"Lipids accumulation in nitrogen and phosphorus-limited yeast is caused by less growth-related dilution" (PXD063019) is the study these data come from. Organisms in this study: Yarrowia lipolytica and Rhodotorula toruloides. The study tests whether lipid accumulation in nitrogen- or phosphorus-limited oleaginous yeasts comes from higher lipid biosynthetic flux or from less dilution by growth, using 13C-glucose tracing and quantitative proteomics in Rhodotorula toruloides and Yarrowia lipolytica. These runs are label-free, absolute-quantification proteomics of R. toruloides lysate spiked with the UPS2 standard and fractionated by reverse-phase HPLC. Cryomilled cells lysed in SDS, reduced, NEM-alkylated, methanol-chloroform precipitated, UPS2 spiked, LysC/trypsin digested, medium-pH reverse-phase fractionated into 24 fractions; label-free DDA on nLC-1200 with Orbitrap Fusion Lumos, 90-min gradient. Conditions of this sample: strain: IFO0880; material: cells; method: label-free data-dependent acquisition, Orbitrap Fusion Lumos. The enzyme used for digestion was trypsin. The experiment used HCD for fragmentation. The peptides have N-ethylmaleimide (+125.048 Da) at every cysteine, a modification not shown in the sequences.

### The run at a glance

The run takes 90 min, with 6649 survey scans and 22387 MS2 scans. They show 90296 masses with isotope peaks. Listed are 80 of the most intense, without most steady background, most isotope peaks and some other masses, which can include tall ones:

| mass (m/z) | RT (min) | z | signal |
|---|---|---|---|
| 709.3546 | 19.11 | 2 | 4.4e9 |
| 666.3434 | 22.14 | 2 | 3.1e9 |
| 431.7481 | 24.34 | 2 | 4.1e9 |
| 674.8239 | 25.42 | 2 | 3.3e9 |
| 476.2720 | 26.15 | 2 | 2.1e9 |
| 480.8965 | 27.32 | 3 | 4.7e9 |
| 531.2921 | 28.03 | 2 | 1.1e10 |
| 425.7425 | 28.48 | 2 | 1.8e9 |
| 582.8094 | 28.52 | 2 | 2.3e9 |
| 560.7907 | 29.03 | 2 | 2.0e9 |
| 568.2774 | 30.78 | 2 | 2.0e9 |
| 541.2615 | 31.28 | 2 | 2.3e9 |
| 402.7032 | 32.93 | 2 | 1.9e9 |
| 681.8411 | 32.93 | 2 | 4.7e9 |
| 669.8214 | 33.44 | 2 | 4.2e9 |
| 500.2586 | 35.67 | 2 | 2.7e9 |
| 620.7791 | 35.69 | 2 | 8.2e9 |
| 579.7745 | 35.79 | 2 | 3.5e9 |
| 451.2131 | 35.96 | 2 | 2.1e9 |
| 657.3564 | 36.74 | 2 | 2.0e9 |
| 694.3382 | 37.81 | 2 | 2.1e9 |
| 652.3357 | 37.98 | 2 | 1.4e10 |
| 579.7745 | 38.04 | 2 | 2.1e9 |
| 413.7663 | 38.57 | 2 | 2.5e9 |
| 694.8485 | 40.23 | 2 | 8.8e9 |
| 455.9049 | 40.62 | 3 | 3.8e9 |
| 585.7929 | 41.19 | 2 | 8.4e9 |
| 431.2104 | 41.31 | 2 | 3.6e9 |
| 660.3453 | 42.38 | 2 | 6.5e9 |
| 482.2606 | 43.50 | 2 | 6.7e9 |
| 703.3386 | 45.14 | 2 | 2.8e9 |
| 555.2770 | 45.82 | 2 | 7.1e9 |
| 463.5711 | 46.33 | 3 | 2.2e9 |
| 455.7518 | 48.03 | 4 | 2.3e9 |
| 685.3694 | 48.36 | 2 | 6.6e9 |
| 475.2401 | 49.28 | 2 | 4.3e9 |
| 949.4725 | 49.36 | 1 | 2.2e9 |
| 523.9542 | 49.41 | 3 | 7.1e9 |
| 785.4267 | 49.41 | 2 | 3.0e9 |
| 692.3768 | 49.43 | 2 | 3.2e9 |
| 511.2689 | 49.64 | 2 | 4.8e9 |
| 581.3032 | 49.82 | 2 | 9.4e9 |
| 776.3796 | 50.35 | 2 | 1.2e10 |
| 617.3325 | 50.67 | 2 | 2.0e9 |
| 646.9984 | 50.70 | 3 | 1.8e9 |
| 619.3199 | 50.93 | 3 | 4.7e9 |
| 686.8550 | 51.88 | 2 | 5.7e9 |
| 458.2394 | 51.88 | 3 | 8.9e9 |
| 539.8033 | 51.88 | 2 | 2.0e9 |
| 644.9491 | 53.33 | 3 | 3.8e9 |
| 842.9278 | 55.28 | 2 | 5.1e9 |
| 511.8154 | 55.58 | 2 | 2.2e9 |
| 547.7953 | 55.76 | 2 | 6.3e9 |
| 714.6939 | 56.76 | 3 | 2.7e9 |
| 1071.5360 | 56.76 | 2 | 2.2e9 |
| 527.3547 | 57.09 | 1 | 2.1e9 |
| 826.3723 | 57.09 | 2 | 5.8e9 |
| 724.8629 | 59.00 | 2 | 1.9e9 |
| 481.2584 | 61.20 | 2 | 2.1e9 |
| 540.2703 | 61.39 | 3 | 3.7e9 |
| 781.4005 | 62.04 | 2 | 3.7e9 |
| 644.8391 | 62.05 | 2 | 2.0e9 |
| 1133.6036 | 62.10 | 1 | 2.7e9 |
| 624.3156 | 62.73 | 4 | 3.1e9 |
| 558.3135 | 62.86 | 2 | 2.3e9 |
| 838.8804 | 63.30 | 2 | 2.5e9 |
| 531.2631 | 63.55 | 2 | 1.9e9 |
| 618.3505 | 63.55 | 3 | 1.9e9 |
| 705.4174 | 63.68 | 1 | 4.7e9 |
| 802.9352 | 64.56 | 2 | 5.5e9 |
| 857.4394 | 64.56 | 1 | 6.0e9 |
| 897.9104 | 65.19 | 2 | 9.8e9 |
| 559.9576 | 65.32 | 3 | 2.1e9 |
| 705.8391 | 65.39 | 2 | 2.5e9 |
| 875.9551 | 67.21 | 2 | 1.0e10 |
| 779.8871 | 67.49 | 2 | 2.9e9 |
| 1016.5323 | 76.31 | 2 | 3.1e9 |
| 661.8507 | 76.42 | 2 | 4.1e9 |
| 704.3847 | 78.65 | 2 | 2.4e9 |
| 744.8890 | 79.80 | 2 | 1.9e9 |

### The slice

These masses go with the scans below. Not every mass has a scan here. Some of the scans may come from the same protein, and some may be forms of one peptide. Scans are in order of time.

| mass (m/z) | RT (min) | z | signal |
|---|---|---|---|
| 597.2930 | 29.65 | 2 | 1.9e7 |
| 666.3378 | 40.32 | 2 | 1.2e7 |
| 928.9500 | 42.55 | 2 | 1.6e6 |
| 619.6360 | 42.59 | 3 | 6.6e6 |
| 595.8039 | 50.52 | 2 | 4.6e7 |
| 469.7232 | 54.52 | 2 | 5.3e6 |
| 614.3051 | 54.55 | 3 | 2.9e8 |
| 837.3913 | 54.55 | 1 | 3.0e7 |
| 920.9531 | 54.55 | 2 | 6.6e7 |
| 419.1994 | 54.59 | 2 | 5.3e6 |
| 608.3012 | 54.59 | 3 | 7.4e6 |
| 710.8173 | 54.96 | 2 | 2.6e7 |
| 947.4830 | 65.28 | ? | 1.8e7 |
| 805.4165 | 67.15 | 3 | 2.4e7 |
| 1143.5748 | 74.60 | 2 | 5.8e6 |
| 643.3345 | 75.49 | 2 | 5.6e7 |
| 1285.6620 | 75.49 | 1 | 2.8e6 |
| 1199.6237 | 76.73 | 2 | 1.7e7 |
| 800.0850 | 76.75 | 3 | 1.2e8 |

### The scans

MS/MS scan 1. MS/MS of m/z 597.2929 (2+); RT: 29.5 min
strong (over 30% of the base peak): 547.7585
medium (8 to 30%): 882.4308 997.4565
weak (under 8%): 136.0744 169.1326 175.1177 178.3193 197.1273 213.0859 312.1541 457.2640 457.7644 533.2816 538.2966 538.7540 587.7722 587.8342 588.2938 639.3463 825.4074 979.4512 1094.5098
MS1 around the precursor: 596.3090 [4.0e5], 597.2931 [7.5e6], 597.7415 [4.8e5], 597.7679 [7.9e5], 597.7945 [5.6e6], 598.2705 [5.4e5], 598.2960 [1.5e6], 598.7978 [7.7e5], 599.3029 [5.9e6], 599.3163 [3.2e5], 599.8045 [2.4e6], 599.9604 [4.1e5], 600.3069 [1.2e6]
Match: VPDGGETTVYR
Estimated probability: 99%
Protein: Threonine--tRNA ligase, cytoplasmic (AAT19DRAFT_15848, A0A2T0A512)
Peak identities:
175.12: y1
538.30: y4
639.35: y5
825.41: y7
882.43: y8
997.46: y9
1094.51: y10
547.76: y10++
197.13: b2
312.15: b3
979.45: y9-H2O
538.75: y10-H2O++
169.13: a2
213.09: internal-PD
136.07: imm. Y

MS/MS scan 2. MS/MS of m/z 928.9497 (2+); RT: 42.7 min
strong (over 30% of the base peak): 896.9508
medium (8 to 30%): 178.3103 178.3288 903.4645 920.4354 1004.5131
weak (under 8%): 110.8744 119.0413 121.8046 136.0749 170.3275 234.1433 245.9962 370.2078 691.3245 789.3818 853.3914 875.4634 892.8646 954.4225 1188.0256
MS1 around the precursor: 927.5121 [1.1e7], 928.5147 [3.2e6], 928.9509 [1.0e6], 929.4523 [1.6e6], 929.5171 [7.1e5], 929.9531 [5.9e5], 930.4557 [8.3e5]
Match: RNYQEVITPNM[Oxidation]FNSK
Estimated probability: 90%
Protein: Threonine--tRNA ligase, cytoplasmic (AAT19DRAFT_15848, A0A2T0A512)
Peak identities:
234.14: y2
853.39: y7
954.42: y8
691.32: b5
903.46: b7
1004.51: b8
789.38: y7-CH4SO
896.95: parent-CH4SO++
920.44: parent-NH3++
136.07: imm. Y

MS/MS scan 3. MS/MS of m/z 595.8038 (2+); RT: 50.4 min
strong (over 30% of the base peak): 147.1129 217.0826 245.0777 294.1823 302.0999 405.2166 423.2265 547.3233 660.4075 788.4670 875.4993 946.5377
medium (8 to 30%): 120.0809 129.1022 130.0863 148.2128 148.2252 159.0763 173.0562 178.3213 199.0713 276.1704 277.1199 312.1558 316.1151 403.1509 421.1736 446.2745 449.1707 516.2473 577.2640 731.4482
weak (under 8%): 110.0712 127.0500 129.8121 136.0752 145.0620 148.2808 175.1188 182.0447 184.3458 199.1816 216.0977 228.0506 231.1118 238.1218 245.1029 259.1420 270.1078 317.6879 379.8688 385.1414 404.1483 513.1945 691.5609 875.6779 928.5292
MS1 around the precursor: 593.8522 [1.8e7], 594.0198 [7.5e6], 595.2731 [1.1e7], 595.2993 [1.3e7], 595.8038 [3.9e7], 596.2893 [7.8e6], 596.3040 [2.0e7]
Match: N[Deamidated]EASGALTGLTR
Estimated probability: 95%
Protein: Threonine--tRNA ligase, cytoplasmic (AAT19DRAFT_15848, A0A2T0A512)
Peak identities:
175.12: y1
276.17: y2
446.27: y4
547.32: y5
660.41: y6
731.45: y7
788.47: y8
875.50: y9
946.54: y10
245.08: b2
316.12: b3
403.15: b4
259.14: y2-NH3
928.53: y10-H2O
228.05: b2-NH3
385.14: b4-H2O
513.19: b6-H2O
217.08: a2
127.05: internal-SG-H2O
145.06: internal-SG
159.08: internal-AS
216.10: internal-ASG

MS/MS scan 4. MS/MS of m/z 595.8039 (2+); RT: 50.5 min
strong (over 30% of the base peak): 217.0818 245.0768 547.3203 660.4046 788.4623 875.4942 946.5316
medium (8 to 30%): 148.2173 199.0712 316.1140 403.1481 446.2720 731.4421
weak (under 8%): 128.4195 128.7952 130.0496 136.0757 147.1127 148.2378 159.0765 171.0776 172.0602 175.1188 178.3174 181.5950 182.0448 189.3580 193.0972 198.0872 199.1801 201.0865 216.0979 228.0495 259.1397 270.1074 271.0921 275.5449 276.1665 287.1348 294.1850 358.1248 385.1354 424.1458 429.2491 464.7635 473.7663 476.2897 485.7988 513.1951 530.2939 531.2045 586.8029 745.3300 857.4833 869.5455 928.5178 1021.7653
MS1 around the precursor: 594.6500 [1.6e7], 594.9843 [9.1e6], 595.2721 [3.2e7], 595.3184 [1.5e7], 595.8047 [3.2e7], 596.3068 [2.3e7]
Same precursor as scan 3 and at about the same time. The peaks in common include scan 3's y2, y4, y5, y6, y7, y8, y9 and y10.
Match: N[Deamidated]EASGALTGLTR
Estimated probability: 95%
Protein: Threonine--tRNA ligase, cytoplasmic (AAT19DRAFT_15848, A0A2T0A512)
Peak identities:
175.12: y1
276.17: y2
446.27: y4
547.32: y5
660.40: y6
731.44: y7
788.46: y8
875.49: y9
946.53: y10
473.77: y10++
245.08: b2
316.11: b3
403.15: b4
531.20: b6
745.33: b8
259.14: y2-NH3
429.25: y4-NH3
530.29: y5-NH3
857.48: y9-H2O
928.52: y10-H2O
464.76: y10-H2O++
228.05: b2-NH3
385.14: b4-H2O
513.20: b6-H2O
217.08: a2
586.80: parent-H2O++
159.08: internal-AS
198.09: internal-ASG-H2O
201.09: internal-EA
216.10: internal-ASG
287.13: internal-ASGA

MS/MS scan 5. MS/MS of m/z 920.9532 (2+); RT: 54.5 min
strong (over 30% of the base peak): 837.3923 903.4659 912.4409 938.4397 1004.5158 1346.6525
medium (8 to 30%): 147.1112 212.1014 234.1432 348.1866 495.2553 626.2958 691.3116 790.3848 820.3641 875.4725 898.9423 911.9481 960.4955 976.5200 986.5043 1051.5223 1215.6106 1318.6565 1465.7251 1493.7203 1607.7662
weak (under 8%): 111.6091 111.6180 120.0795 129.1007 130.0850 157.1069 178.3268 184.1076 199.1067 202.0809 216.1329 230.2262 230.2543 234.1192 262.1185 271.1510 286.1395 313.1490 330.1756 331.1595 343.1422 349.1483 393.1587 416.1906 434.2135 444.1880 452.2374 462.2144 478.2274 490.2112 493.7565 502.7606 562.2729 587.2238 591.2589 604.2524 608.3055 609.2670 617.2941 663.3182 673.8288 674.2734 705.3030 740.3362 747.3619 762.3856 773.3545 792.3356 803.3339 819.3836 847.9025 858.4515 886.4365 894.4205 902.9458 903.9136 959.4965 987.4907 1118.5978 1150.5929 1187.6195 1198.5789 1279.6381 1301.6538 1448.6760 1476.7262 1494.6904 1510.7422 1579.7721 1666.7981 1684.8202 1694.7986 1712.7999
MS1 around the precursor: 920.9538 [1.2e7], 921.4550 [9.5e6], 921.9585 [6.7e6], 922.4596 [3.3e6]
Against scan 2, this peptide measures about 15.99 Da lighter. Shared peaks include that scan's b5, b7, b8 and y2. Moved by the same mass: scan 2's y7 to 837.39, y8 to 938.44.
Match: RNYQEVITPNMFNSK
Estimated probability: 99%
Protein: Threonine--tRNA ligase, cytoplasmic (AAT19DRAFT_15848, A0A2T0A512)
Peak identities:
147.11: y1
234.14: y2
348.19: y3
495.26: y4
626.30: y5
740.34: y6
837.39: y7
938.44: y8
1051.52: y9
1150.59: y10
1279.64: y11
271.15: b2
434.21: b3
562.27: b4
691.31: b5
790.38: b6
903.47: b7
452.24: b7++
1004.52: b8
502.76: b8++
1215.61: b10
608.31: b10++
1346.65: b11
673.83: b11++
1493.72: b12
747.36: b12++
1607.77: b13
1694.80: b14
847.90: b14++
129.10: y1-H2O
130.09: y1-NH3
216.13: y2-H2O
330.18: y3-H2O
331.16: y3-NH3
478.23: y4-NH3
609.27: y5-NH3
819.38: y7-H2O
820.36: y7-NH3
1666.80: y14-H2O
773.35: b6-NH3
886.44: b7-NH3
986.50: b8-H2O
987.49: b8-NH3
493.76: b8-H2O++
1198.58: b10-NH3
663.32: a5
762.39: a6
875.47: a7
976.52: a8
1187.62: a10
1318.66: a11
1465.73: a12
1579.77: a13
911.95: parent-H2O++
912.44: parent-NH3++
184.11: internal-PN-CO
199.11: internal-TP
202.08: internal-NS
212.10: internal-PN
262.12: internal-FN
313.15: internal-TPN
343.14: internal-PNM
349.15: internal-FNS
393.16: internal-NMF
444.19: internal-TPNM
490.21: internal-PNMF
604.25: internal-PNMFN
120.08: imm. F

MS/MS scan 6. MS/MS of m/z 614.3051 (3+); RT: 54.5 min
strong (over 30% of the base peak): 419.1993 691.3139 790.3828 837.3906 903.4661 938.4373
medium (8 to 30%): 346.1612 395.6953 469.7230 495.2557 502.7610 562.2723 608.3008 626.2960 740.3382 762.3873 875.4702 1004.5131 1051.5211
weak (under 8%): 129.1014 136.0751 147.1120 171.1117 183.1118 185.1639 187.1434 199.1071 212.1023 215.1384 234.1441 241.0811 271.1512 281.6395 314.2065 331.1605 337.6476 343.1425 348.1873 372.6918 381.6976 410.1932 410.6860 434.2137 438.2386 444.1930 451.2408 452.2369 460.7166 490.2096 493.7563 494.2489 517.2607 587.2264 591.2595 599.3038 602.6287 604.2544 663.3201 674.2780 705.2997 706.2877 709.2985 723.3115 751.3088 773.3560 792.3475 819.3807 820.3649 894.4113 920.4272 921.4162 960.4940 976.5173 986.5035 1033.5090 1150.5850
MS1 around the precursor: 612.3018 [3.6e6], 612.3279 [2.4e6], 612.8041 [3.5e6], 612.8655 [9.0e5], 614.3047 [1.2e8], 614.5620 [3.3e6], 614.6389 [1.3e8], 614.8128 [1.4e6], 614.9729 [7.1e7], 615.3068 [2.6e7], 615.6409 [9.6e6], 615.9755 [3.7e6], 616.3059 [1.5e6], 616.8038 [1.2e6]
Same neutral mass as scan 5, in a different charge state and at about the same time. The peaks in common include that scan's y3, y4, y5, y6, y7, y8, y9 and y10.
Match: RNYQEVITPNMFNSK
Estimated probability: 99%
Protein: Threonine--tRNA ligase, cytoplasmic (AAT19DRAFT_15848, A0A2T0A512)
Peak identities:
147.11: y1
234.14: y2
348.19: y3
495.26: y4
626.30: y5
740.34: y6
837.39: y7
419.20: y7++
938.44: y8
469.72: y8++
1051.52: y9
1150.59: y10
271.15: b2
434.21: b3
562.27: b4
281.64: b4++
691.31: b5
346.16: b5++
790.38: b6
395.70: b6++
903.47: b7
452.24: b7++
1004.51: b8
502.76: b8++
129.10: y1-H2O
331.16: y3-NH3
723.31: y6-NH3
819.38: y7-H2O
820.36: y7-NH3
410.19: y7-H2O++
410.69: y7-NH3++
920.43: y8-H2O
921.42: y8-NH3
460.72: y8-H2O++
1033.51: y9-H2O
517.26: y9-H2O++
337.65: b5-NH3++
773.36: b6-NH3
986.50: b8-H2O
493.76: b8-H2O++
494.25: b8-NH3++
599.30: b10-H2O++
663.32: a5
762.39: a6
875.47: a7
976.52: a8
171.11: internal-TP-CO
187.14: internal-IT-CO
199.11: internal-TP
212.10: internal-PN
215.14: internal-IT
314.21: internal-VIT
343.14: internal-PNM
444.19: internal-TPNM
490.21: internal-PNMF
604.25: internal-PNMFN
136.08: imm. Y

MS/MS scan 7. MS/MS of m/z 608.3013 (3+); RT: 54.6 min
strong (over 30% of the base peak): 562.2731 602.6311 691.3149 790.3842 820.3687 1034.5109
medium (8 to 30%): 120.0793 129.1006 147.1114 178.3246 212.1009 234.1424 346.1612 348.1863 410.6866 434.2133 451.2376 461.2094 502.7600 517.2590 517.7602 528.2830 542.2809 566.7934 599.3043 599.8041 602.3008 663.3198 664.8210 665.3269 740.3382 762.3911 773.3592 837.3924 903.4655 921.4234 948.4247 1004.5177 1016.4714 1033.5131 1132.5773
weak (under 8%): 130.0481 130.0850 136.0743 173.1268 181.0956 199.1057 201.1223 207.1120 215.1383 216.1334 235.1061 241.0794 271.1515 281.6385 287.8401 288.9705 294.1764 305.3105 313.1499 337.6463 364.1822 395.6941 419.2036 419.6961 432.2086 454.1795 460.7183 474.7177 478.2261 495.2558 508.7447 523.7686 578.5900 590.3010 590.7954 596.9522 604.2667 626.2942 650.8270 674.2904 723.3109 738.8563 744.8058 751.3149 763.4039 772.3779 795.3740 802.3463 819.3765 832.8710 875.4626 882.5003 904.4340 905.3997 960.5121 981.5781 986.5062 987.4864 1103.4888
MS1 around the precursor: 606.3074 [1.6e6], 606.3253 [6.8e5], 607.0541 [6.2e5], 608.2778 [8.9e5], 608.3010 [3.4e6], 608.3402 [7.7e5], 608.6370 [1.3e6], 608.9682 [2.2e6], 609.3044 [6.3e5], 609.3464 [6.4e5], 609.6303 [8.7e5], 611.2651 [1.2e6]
Compared with scan 5, this peptide measures about 18.01 Da lighter. Recurring here: that scan's b7, y1, y2, y3, y4, y5, y6 and y7. Moved by the same mass, divided by the ion's charge: scan 5's b8 to 986.51, b10++ to 599.30, b11++ to 664.82, y9 to 1033.51, y10 to 1132.58.
Match: RNYQEVIT[Dehydrated]PNMFNSK
Estimated probability: 85%
Protein: Threonine--tRNA ligase, cytoplasmic (AAT19DRAFT_15848, A0A2T0A512)
Peak identities:
147.11: y1
234.14: y2
348.19: y3
495.26: y4
626.29: y5
740.34: y6
837.39: y7
419.20: y7++
460.72: y8++
1033.51: y9
517.26: y9++
1132.58: y10
566.79: y10++
271.15: b2
434.21: b3
562.27: b4
281.64: b4++
691.31: b5
346.16: b5++
790.38: b6
395.69: b6++
903.47: b7
986.51: b8
542.28: b9++
599.30: b10++
664.82: b11++
795.37: b13++
129.10: y1-H2O
130.09: y1-NH3
216.13: y2-H2O
478.23: y4-NH3
723.31: y6-NH3
819.38: y7-H2O
820.37: y7-NH3
410.69: y7-NH3++
1016.47: y9-NH3
508.74: y9-NH3++
674.29: b5-NH3
337.65: b5-NH3++
772.38: b6-H2O
773.36: b6-NH3
590.30: b10-H2O++
590.80: b10-NH3++
663.32: a5
762.39: a6
602.30: parent-H2O+++
602.63: parent-NH3+++
181.10: internal-T[Dehydrated]P
212.10: internal-PN
120.08: imm. F
136.07: imm. Y
517.76: y9++ M+1
599.80: b10++ M+1
665.33: b11++ M+1

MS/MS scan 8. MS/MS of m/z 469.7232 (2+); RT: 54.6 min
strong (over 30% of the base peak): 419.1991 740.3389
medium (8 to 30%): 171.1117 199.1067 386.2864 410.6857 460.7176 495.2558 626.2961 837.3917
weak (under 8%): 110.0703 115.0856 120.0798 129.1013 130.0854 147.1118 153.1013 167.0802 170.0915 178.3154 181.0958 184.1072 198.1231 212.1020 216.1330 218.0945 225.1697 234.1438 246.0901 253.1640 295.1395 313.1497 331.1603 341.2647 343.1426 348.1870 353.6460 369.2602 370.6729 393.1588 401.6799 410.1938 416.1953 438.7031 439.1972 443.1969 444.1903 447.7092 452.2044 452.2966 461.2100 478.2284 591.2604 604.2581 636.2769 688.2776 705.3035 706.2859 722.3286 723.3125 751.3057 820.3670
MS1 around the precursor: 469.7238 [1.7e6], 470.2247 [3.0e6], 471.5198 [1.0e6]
Relative to scan 5, this peptide measures about 902.46 Da lighter. Shared peaks include that scan's y1, y2, y3, y4, y5, y6 and y7. Shifted by that mass: scan 5's b10 to 313.15 (b3 here), b11 to 444.19 (b4 here), b12 to 591.26 (b5 here), b13 to 705.30 (b6 here).
Match: TPNMFNSK
Estimated probability: 99%
Protein: Threonine--tRNA ligase, cytoplasmic (AAT19DRAFT_15848, A0A2T0A512)
Peak identities:
147.11: y1
234.14: y2
348.19: y3
495.26: y4
626.30: y5
740.34: y6
370.67: y6++
837.39: y7
419.20: y7++
199.11: b2
313.15: b3
444.19: b4
591.26: b5
705.30: b6
129.10: y1-H2O
130.09: y1-NH3
216.13: y2-H2O
331.16: y3-NH3
478.23: y4-NH3
722.33: y6-H2O
723.31: y6-NH3
820.37: y7-NH3
410.19: y7-H2O++
410.69: y7-NH3++
181.10: b2-H2O
295.14: b3-H2O
688.28: b6-NH3
171.11: a2
416.20: a4
460.72: parent-H2O++
461.21: parent-NH3++
184.11: internal-PN-CO
212.10: internal-PN
218.09: internal-NM-CO
246.09: internal-NM
343.14: internal-PNM
393.16: internal-NMF
604.26: internal-PNMFN
120.08: imm. F

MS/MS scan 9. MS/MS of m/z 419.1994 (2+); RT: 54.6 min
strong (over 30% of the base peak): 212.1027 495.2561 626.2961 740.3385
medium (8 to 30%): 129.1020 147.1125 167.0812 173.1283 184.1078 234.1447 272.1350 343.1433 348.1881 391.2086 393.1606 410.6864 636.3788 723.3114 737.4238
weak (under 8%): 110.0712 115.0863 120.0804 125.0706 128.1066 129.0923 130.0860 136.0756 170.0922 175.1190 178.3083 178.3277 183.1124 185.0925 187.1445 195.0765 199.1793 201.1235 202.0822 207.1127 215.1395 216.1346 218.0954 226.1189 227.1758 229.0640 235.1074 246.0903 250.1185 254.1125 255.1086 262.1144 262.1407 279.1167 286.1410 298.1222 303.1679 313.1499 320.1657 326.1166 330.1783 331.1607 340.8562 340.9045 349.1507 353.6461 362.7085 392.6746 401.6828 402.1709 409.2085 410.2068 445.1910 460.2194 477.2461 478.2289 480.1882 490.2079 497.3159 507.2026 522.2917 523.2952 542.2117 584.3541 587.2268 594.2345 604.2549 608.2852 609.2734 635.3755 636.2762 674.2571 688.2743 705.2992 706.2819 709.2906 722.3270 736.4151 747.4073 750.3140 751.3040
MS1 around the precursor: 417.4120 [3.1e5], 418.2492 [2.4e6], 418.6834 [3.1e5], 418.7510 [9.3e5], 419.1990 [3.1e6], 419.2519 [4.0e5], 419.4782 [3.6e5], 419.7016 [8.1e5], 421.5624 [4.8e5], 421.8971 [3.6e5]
Compared with scan 8, the neutral mass is about 101.05 Da lighter. The peaks in common include scan 8's y1, y2, y3, y4, y5 and y6. Moved by the same mass: scan 8's b3 to 212.10 (b2 here), b4 to 343.14 (b3 here), b5 to 490.21 (b4 here), b6 to 604.25 (b5 here).
Match: PNMFNSK
Estimated probability: 99%
Protein: Threonine--tRNA ligase, cytoplasmic (AAT19DRAFT_15848, A0A2T0A512)
Peak identities:
147.11: y1
234.14: y2
348.19: y3
495.26: y4
626.30: y5
740.34: y6
212.10: b2
343.14: b3
490.21: b4
604.25: b5
129.10: y1-H2O
130.09: y1-NH3
216.13: y2-H2O
330.18: y3-H2O
331.16: y3-NH3
477.25: y4-H2O
478.23: y4-NH3
608.29: y5-H2O
609.27: y5-NH3
722.33: y6-H2O
723.31: y6-NH3
195.08: b2-NH3
326.12: b3-NH3
587.23: b5-NH3
674.26: b6-NH3
184.11: a2
410.69: parent-NH3++
202.08: internal-NS
218.10: internal-NM-CO
246.09: internal-NM
279.12: internal-MF
349.15: internal-FNS
393.16: internal-NMF
480.19: internal-MFNS
507.20: internal-NMFN
120.08: imm. F

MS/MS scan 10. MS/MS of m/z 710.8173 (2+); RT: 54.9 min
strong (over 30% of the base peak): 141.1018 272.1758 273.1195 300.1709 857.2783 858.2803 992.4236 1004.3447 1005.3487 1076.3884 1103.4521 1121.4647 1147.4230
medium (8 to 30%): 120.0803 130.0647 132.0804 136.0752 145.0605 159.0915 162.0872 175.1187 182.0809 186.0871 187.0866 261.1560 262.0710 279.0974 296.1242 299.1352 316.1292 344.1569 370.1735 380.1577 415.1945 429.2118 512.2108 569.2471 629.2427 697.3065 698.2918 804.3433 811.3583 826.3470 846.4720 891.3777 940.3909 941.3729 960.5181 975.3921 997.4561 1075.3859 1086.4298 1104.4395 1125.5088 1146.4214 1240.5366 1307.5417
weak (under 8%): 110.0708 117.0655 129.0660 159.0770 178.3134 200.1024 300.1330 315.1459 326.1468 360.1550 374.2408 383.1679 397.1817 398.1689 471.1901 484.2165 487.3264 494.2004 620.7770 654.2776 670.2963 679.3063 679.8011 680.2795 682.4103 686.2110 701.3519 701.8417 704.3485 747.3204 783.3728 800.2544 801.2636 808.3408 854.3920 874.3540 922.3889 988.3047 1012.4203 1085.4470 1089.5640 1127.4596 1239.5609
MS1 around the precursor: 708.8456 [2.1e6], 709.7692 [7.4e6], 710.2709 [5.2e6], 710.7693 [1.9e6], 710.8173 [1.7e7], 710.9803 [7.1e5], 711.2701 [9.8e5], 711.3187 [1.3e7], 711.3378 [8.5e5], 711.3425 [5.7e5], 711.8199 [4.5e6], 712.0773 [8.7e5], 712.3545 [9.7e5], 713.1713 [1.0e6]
Match: LWETSGHWQNY
Estimated probability: 99%
Protein: Threonine--tRNA ligase, cytoplasmic (AAT19DRAFT_15848, A0A2T0A512)
Peak identities:
182.08: y1
296.12: y2
747.32: y5
804.34: y6
891.38: y7
992.42: y8
1121.46: y9
1307.54: y10
654.28: y10++
300.17: b2
429.21: b3
997.46: b8
1125.51: b9
1239.56: b10
279.10: y2-NH3
874.35: y7-NH3
975.39: y8-NH3
1103.45: y9-H2O
1104.44: y9-NH3
397.18: b7-H2O++
272.18: a2
383.17: internal-TSGH
110.07: imm. H
136.08: imm. Y
159.09: imm. W

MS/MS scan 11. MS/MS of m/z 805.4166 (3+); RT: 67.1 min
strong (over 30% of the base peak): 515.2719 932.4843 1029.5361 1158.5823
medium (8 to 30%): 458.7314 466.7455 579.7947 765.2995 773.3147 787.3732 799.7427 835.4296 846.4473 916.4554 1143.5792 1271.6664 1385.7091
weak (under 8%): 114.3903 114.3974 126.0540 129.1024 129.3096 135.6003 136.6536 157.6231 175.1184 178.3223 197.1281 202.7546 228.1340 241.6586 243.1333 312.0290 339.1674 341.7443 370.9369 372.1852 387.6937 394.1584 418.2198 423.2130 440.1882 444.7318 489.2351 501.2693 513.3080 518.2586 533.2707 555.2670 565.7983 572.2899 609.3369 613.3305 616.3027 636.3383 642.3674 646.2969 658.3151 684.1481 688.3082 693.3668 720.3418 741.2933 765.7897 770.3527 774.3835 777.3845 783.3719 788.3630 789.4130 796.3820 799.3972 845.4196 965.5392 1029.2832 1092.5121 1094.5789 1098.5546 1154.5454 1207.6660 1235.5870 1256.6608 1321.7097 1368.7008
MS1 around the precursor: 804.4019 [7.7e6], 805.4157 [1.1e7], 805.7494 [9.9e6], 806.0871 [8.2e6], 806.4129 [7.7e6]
Match: KGDIVGGM[Oxidation]AALELNPPPEYLASR
Estimated probability: 99%
Protein: Threonine--tRNA ligase, cytoplasmic (AAT19DRAFT_15848, A0A2T0A512)
Peak identities:
175.12: y1
609.34: y5
835.43: y7
418.22: y7++
932.48: y8
466.75: y8++
1143.58: y10
572.29: y10++
1256.66: y11
513.31: b5
774.38: b8
387.69: b8++
845.42: b9
423.21: b9++
916.46: b10
458.73: b10++
1029.54: b11
515.27: b11++
1158.58: b12
579.79: b12++
1271.67: b13
636.34: b13++
1385.71: b14
965.54: b11-CH4SO
1094.58: b12-CH4SO
1207.67: b13-CH4SO
1321.71: b14-CH4SO
799.74: parent-NH3+++
228.13: internal-LN
243.13: internal-LE

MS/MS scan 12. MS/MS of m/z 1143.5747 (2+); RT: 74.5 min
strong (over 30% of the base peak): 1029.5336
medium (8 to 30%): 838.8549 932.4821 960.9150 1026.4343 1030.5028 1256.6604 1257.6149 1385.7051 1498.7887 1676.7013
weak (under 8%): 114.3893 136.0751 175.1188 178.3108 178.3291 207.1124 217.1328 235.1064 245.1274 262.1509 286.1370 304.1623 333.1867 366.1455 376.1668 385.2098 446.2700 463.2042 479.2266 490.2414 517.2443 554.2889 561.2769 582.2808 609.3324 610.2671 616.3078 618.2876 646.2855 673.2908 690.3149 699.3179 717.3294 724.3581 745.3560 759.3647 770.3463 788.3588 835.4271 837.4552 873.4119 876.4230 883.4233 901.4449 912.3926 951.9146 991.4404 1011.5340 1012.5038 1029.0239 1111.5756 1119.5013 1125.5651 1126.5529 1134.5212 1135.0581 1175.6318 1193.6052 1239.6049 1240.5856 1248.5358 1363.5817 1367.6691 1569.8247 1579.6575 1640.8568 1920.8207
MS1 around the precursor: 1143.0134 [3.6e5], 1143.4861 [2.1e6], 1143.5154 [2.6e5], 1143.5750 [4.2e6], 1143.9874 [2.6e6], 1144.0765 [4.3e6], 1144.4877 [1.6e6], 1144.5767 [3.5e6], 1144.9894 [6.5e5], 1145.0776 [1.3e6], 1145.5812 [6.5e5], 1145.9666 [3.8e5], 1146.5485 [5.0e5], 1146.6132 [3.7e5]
Relative to scan 11, the neutral mass is about 128.09 Da lighter. Shared peaks include that scan's y1, y5, y7, y8 and y11. Shifted by that mass: scan 11's b5 to 385.21 (b4 here), b8 to 646.29 (b7 here), b9 to 717.33 (b8 here), b10 to 788.36 (b9 here), b11 to 901.44 (b10 here).
Match: GDIVGGM[Oxidation]AALELNPPPEYLASR
Estimated probability: 99%
Protein: Threonine--tRNA ligase, cytoplasmic (AAT19DRAFT_15848, A0A2T0A512)
Peak identities:
175.12: y1
262.15: y2
333.19: y3
446.27: y4
609.33: y5
835.43: y7
932.48: y8
1029.53: y9
1256.66: y11
1385.71: y12
1498.79: y13
1569.82: y14
1640.86: y15
286.14: b3
385.21: b4
646.29: b7
717.33: b8
788.36: b9
901.44: b10
1257.61: b13
245.13: y2-NH3
1011.53: y9-H2O
1012.50: y9-NH3
1126.55: y10-NH3
699.32: b8-H2O
724.36: b9-CH4SO
770.35: b9-H2O
883.42: b10-H2O
1125.57: b12-H2O
1239.60: b13-H2O
1240.59: b13-NH3
618.29: a7
1111.58: parent-CH4SO++
1135.06: parent-NH3++
136.08: imm. Y

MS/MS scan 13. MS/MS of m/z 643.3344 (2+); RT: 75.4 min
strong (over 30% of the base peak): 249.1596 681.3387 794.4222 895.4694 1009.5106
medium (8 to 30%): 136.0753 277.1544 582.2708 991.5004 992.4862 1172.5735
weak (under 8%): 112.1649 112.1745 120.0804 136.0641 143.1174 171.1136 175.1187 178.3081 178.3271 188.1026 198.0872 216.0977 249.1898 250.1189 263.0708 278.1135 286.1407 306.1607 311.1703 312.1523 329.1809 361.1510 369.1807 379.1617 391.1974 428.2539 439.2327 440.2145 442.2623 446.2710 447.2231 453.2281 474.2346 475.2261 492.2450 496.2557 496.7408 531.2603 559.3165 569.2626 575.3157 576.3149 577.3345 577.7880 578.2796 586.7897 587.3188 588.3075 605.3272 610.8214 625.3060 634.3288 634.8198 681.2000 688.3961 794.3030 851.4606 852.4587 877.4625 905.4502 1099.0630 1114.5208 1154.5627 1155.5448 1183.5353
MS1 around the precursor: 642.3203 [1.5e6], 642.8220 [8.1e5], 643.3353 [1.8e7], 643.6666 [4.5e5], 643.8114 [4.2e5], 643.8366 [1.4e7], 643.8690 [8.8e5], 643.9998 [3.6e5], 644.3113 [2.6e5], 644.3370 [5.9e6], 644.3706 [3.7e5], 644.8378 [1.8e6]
Match: IYNTLVEFMR
Estimated probability: 99%
Protein: Threonine--tRNA ligase, cytoplasmic (AAT19DRAFT_15848, A0A2T0A512)
Peak identities:
175.12: y1
306.16: y2
453.23: y3
582.27: y4
681.34: y5
794.42: y6
895.47: y7
1009.51: y8
1172.57: y9
586.79: y9++
277.15: b2
391.20: b3
492.25: b4
605.33: b5
877.46: y7-H2O
439.23: y7-H2O++
991.50: y8-H2O
992.49: y8-NH3
496.26: y8-H2O++
1154.56: y9-H2O
1155.54: y9-NH3
577.79: y9-H2O++
578.28: y9-NH3++
474.23: b4-H2O
587.32: b5-H2O
588.31: b5-NH3
249.16: a2
577.33: a5
634.33: parent-H2O++
634.82: parent-NH3++
188.10: internal-NT-CO
198.09: internal-NT-H2O
216.10: internal-NT
250.12: internal-YN-CO
278.11: internal-YN
311.17: internal-NTL-H2O
329.18: internal-NTL
361.15: internal-YNT-H2O
379.16: internal-YNT
120.08: imm. F
136.08: imm. Y

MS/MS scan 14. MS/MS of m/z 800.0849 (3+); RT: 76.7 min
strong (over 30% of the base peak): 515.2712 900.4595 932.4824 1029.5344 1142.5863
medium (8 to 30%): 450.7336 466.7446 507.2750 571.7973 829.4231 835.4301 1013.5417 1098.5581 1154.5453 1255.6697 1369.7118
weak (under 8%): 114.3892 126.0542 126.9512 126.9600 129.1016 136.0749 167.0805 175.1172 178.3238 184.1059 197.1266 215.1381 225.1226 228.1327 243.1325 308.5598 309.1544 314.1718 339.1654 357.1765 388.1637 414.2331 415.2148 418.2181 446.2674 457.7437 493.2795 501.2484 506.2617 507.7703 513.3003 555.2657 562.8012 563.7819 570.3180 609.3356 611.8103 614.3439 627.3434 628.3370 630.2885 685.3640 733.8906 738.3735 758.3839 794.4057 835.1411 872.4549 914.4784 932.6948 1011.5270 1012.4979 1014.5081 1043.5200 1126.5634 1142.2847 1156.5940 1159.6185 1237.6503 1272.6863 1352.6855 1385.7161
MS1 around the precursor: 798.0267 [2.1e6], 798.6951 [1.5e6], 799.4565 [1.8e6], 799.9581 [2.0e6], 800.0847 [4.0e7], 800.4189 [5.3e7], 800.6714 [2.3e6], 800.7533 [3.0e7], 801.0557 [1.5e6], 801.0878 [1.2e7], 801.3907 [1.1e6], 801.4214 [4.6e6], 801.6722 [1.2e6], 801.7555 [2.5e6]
Relative to scan 11, this peptide measures about 16.00 Da lighter. Recurring here: scan 11's b5, y1, y5, y7, y7++, y8 and y8++. Shifted by that mass, divided by the ion's charge: scan 11's b8 to 758.38, b9 to 829.42, b9++ to 415.21, b10 to 900.46, b10++ to 450.73.
Match: KGDIVGGMAALELNPPPEYLASR
Estimated probability: 99%
Protein: Threonine--tRNA ligase, cytoplasmic (AAT19DRAFT_15848, A0A2T0A512)
Peak identities:
175.12: y1
446.27: y4
609.34: y5
738.37: y6
835.43: y7
418.22: y7++
932.48: y8
466.74: y8++
1029.53: y9
515.27: y9++
1385.72: y12
414.23: b4
513.30: b5
570.32: b6
627.34: b7
758.38: b8
829.42: b9
415.21: b9++
900.46: b10
450.73: b10++
1013.54: b11
507.28: b11++
1142.59: b12
571.80: b12++
1255.67: b13
628.34: b13++
1369.71: b14
685.36: b14++
733.89: b15++
914.48: y8-H2O
457.74: y8-H2O++
1011.53: y9-H2O
1012.50: y9-NH3
506.26: y9-H2O++
563.78: y10-NH3++
1098.56: y21-NH3++
1237.65: b13-H2O
1352.69: b14-NH3
794.41: parent-NH3+++
215.14: internal-LE-CO
225.12: internal-LE-H2O
228.13: internal-LN
243.13: internal-LE
309.15: internal-NPP
314.17: internal-ALE
339.17: internal-ELN-H2O
357.18: internal-ELN
136.07: imm. Y

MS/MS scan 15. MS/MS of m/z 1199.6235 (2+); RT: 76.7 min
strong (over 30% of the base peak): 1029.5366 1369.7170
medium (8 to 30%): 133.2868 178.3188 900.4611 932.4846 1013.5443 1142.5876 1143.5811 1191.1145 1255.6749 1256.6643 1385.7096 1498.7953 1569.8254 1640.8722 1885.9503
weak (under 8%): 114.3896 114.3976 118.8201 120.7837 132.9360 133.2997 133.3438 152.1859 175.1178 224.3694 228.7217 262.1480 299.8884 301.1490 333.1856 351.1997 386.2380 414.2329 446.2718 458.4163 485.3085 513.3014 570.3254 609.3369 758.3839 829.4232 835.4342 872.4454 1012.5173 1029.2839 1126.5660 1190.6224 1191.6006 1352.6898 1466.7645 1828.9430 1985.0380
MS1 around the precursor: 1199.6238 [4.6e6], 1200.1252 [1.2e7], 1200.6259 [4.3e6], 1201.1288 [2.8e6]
Same neutral mass as scan 14, in a different charge state and at about the same time. The peaks in common include that scan's b14, y1, y4, y5, y7, y8, y9 and y12.
Match: KGDIVGGMAALELNPPPEYLASR
Estimated probability: 99%
Protein: Threonine--tRNA ligase, cytoplasmic (AAT19DRAFT_15848, A0A2T0A512)
Peak identities:
175.12: y1
262.15: y2
333.19: y3
446.27: y4
609.34: y5
835.43: y7
932.48: y8
1029.54: y9
1143.58: y10
1256.66: y11
1385.71: y12
1498.80: y13
1569.83: y14
1640.87: y15
1828.94: y17
1885.95: y18
1985.04: y19
301.15: b3
414.23: b4
513.30: b5
570.33: b6
758.38: b8
829.42: b9
900.46: b10
1013.54: b11
1142.59: b12
1255.67: b13
1369.72: b14
1466.76: b15
1012.52: y9-NH3
1126.57: y10-NH3
1352.69: b14-NH3
386.24: a4
485.31: a5
1190.62: parent-H2O++
1191.11: parent-NH3++

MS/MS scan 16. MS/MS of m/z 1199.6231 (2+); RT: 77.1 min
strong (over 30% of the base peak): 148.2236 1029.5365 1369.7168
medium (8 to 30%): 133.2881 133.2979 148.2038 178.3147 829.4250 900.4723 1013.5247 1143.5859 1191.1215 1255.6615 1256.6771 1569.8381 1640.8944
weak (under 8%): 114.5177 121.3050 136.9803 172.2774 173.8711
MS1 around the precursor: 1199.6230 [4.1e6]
The same precursor as scan 15 and at about the same time. Recurring here: that scan's b11, b13, b14, y9, y10, y11, y14 and y15.
Match: KGDIVGGMAALELNPPPEYLASR
Estimated probability: 90%
Protein: Threonine--tRNA ligase, cytoplasmic (AAT19DRAFT_15848, A0A2T0A512)
Peak identities:
1029.54: y9
1143.59: y10
1256.68: y11
1569.84: y14
1640.89: y15
829.43: b9
900.47: b10
1013.52: b11
1255.66: b13
1369.72: b14
1191.12: parent-NH3++

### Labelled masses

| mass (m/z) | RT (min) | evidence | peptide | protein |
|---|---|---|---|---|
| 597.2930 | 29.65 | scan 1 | VPDGGETTVYR | Threonine--tRNA ligase, cytoplasmic (A0A2T0A512) |
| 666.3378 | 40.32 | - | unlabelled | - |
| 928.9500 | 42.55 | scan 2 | RNYQEVITPNM[Oxidation]FNSK | Threonine--tRNA ligase, cytoplasmic (A0A2T0A512) |
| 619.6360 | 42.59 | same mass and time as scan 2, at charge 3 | RNYQEVITPNM[Oxidation]FNSK | Threonine--tRNA ligase, cytoplasmic (A0A2T0A512) |
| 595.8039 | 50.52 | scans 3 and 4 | N[Deamidated]EASGALTGLTR | Threonine--tRNA ligase, cytoplasmic (A0A2T0A512) |
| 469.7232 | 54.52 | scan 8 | TPNMFNSK | Threonine--tRNA ligase, cytoplasmic (A0A2T0A512) |
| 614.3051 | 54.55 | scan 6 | RNYQEVITPNMFNSK | Threonine--tRNA ligase, cytoplasmic (A0A2T0A512) |
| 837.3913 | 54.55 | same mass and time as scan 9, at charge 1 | PNMFNSK | Threonine--tRNA ligase, cytoplasmic (A0A2T0A512) |
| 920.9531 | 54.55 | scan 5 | RNYQEVITPNMFNSK | Threonine--tRNA ligase, cytoplasmic (A0A2T0A512) |
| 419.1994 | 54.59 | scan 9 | PNMFNSK | Threonine--tRNA ligase, cytoplasmic (A0A2T0A512) |
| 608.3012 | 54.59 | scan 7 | RNYQEVIT[Dehydrated]PNMFNSK | Threonine--tRNA ligase, cytoplasmic (A0A2T0A512) |
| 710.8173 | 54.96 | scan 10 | LWETSGHWQNY | Threonine--tRNA ligase, cytoplasmic (A0A2T0A512) |
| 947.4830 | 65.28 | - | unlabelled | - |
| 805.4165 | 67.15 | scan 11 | KGDIVGGM[Oxidation]AALELNPPPEYLASR | Threonine--tRNA ligase, cytoplasmic (A0A2T0A512) |
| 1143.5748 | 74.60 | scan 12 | GDIVGGM[Oxidation]AALELNPPPEYLASR | Threonine--tRNA ligase, cytoplasmic (A0A2T0A512) |
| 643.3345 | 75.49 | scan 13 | IYNTLVEFMR | Threonine--tRNA ligase, cytoplasmic (A0A2T0A512) |
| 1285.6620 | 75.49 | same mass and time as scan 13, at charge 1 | IYNTLVEFMR | Threonine--tRNA ligase, cytoplasmic (A0A2T0A512) |
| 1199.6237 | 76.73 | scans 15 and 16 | KGDIVGGMAALELNPPPEYLASR | Threonine--tRNA ligase, cytoplasmic (A0A2T0A512) |
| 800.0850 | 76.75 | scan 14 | KGDIVGGMAALELNPPPEYLASR | Threonine--tRNA ligase, cytoplasmic (A0A2T0A512) |

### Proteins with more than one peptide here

- Scans 1, 2, 3, 4, 5, 6, 7, 8, 9, 10, 11, 12, 13, 14, 15 and 16: 9 peptides of Threonine--tRNA ligase, cytoplasmic (AAT19DRAFT_15848, A0A2T0A512). These scans cover residues 84-106, 291-301, 400-409, 415-440 and 491-502 of its 781 residues.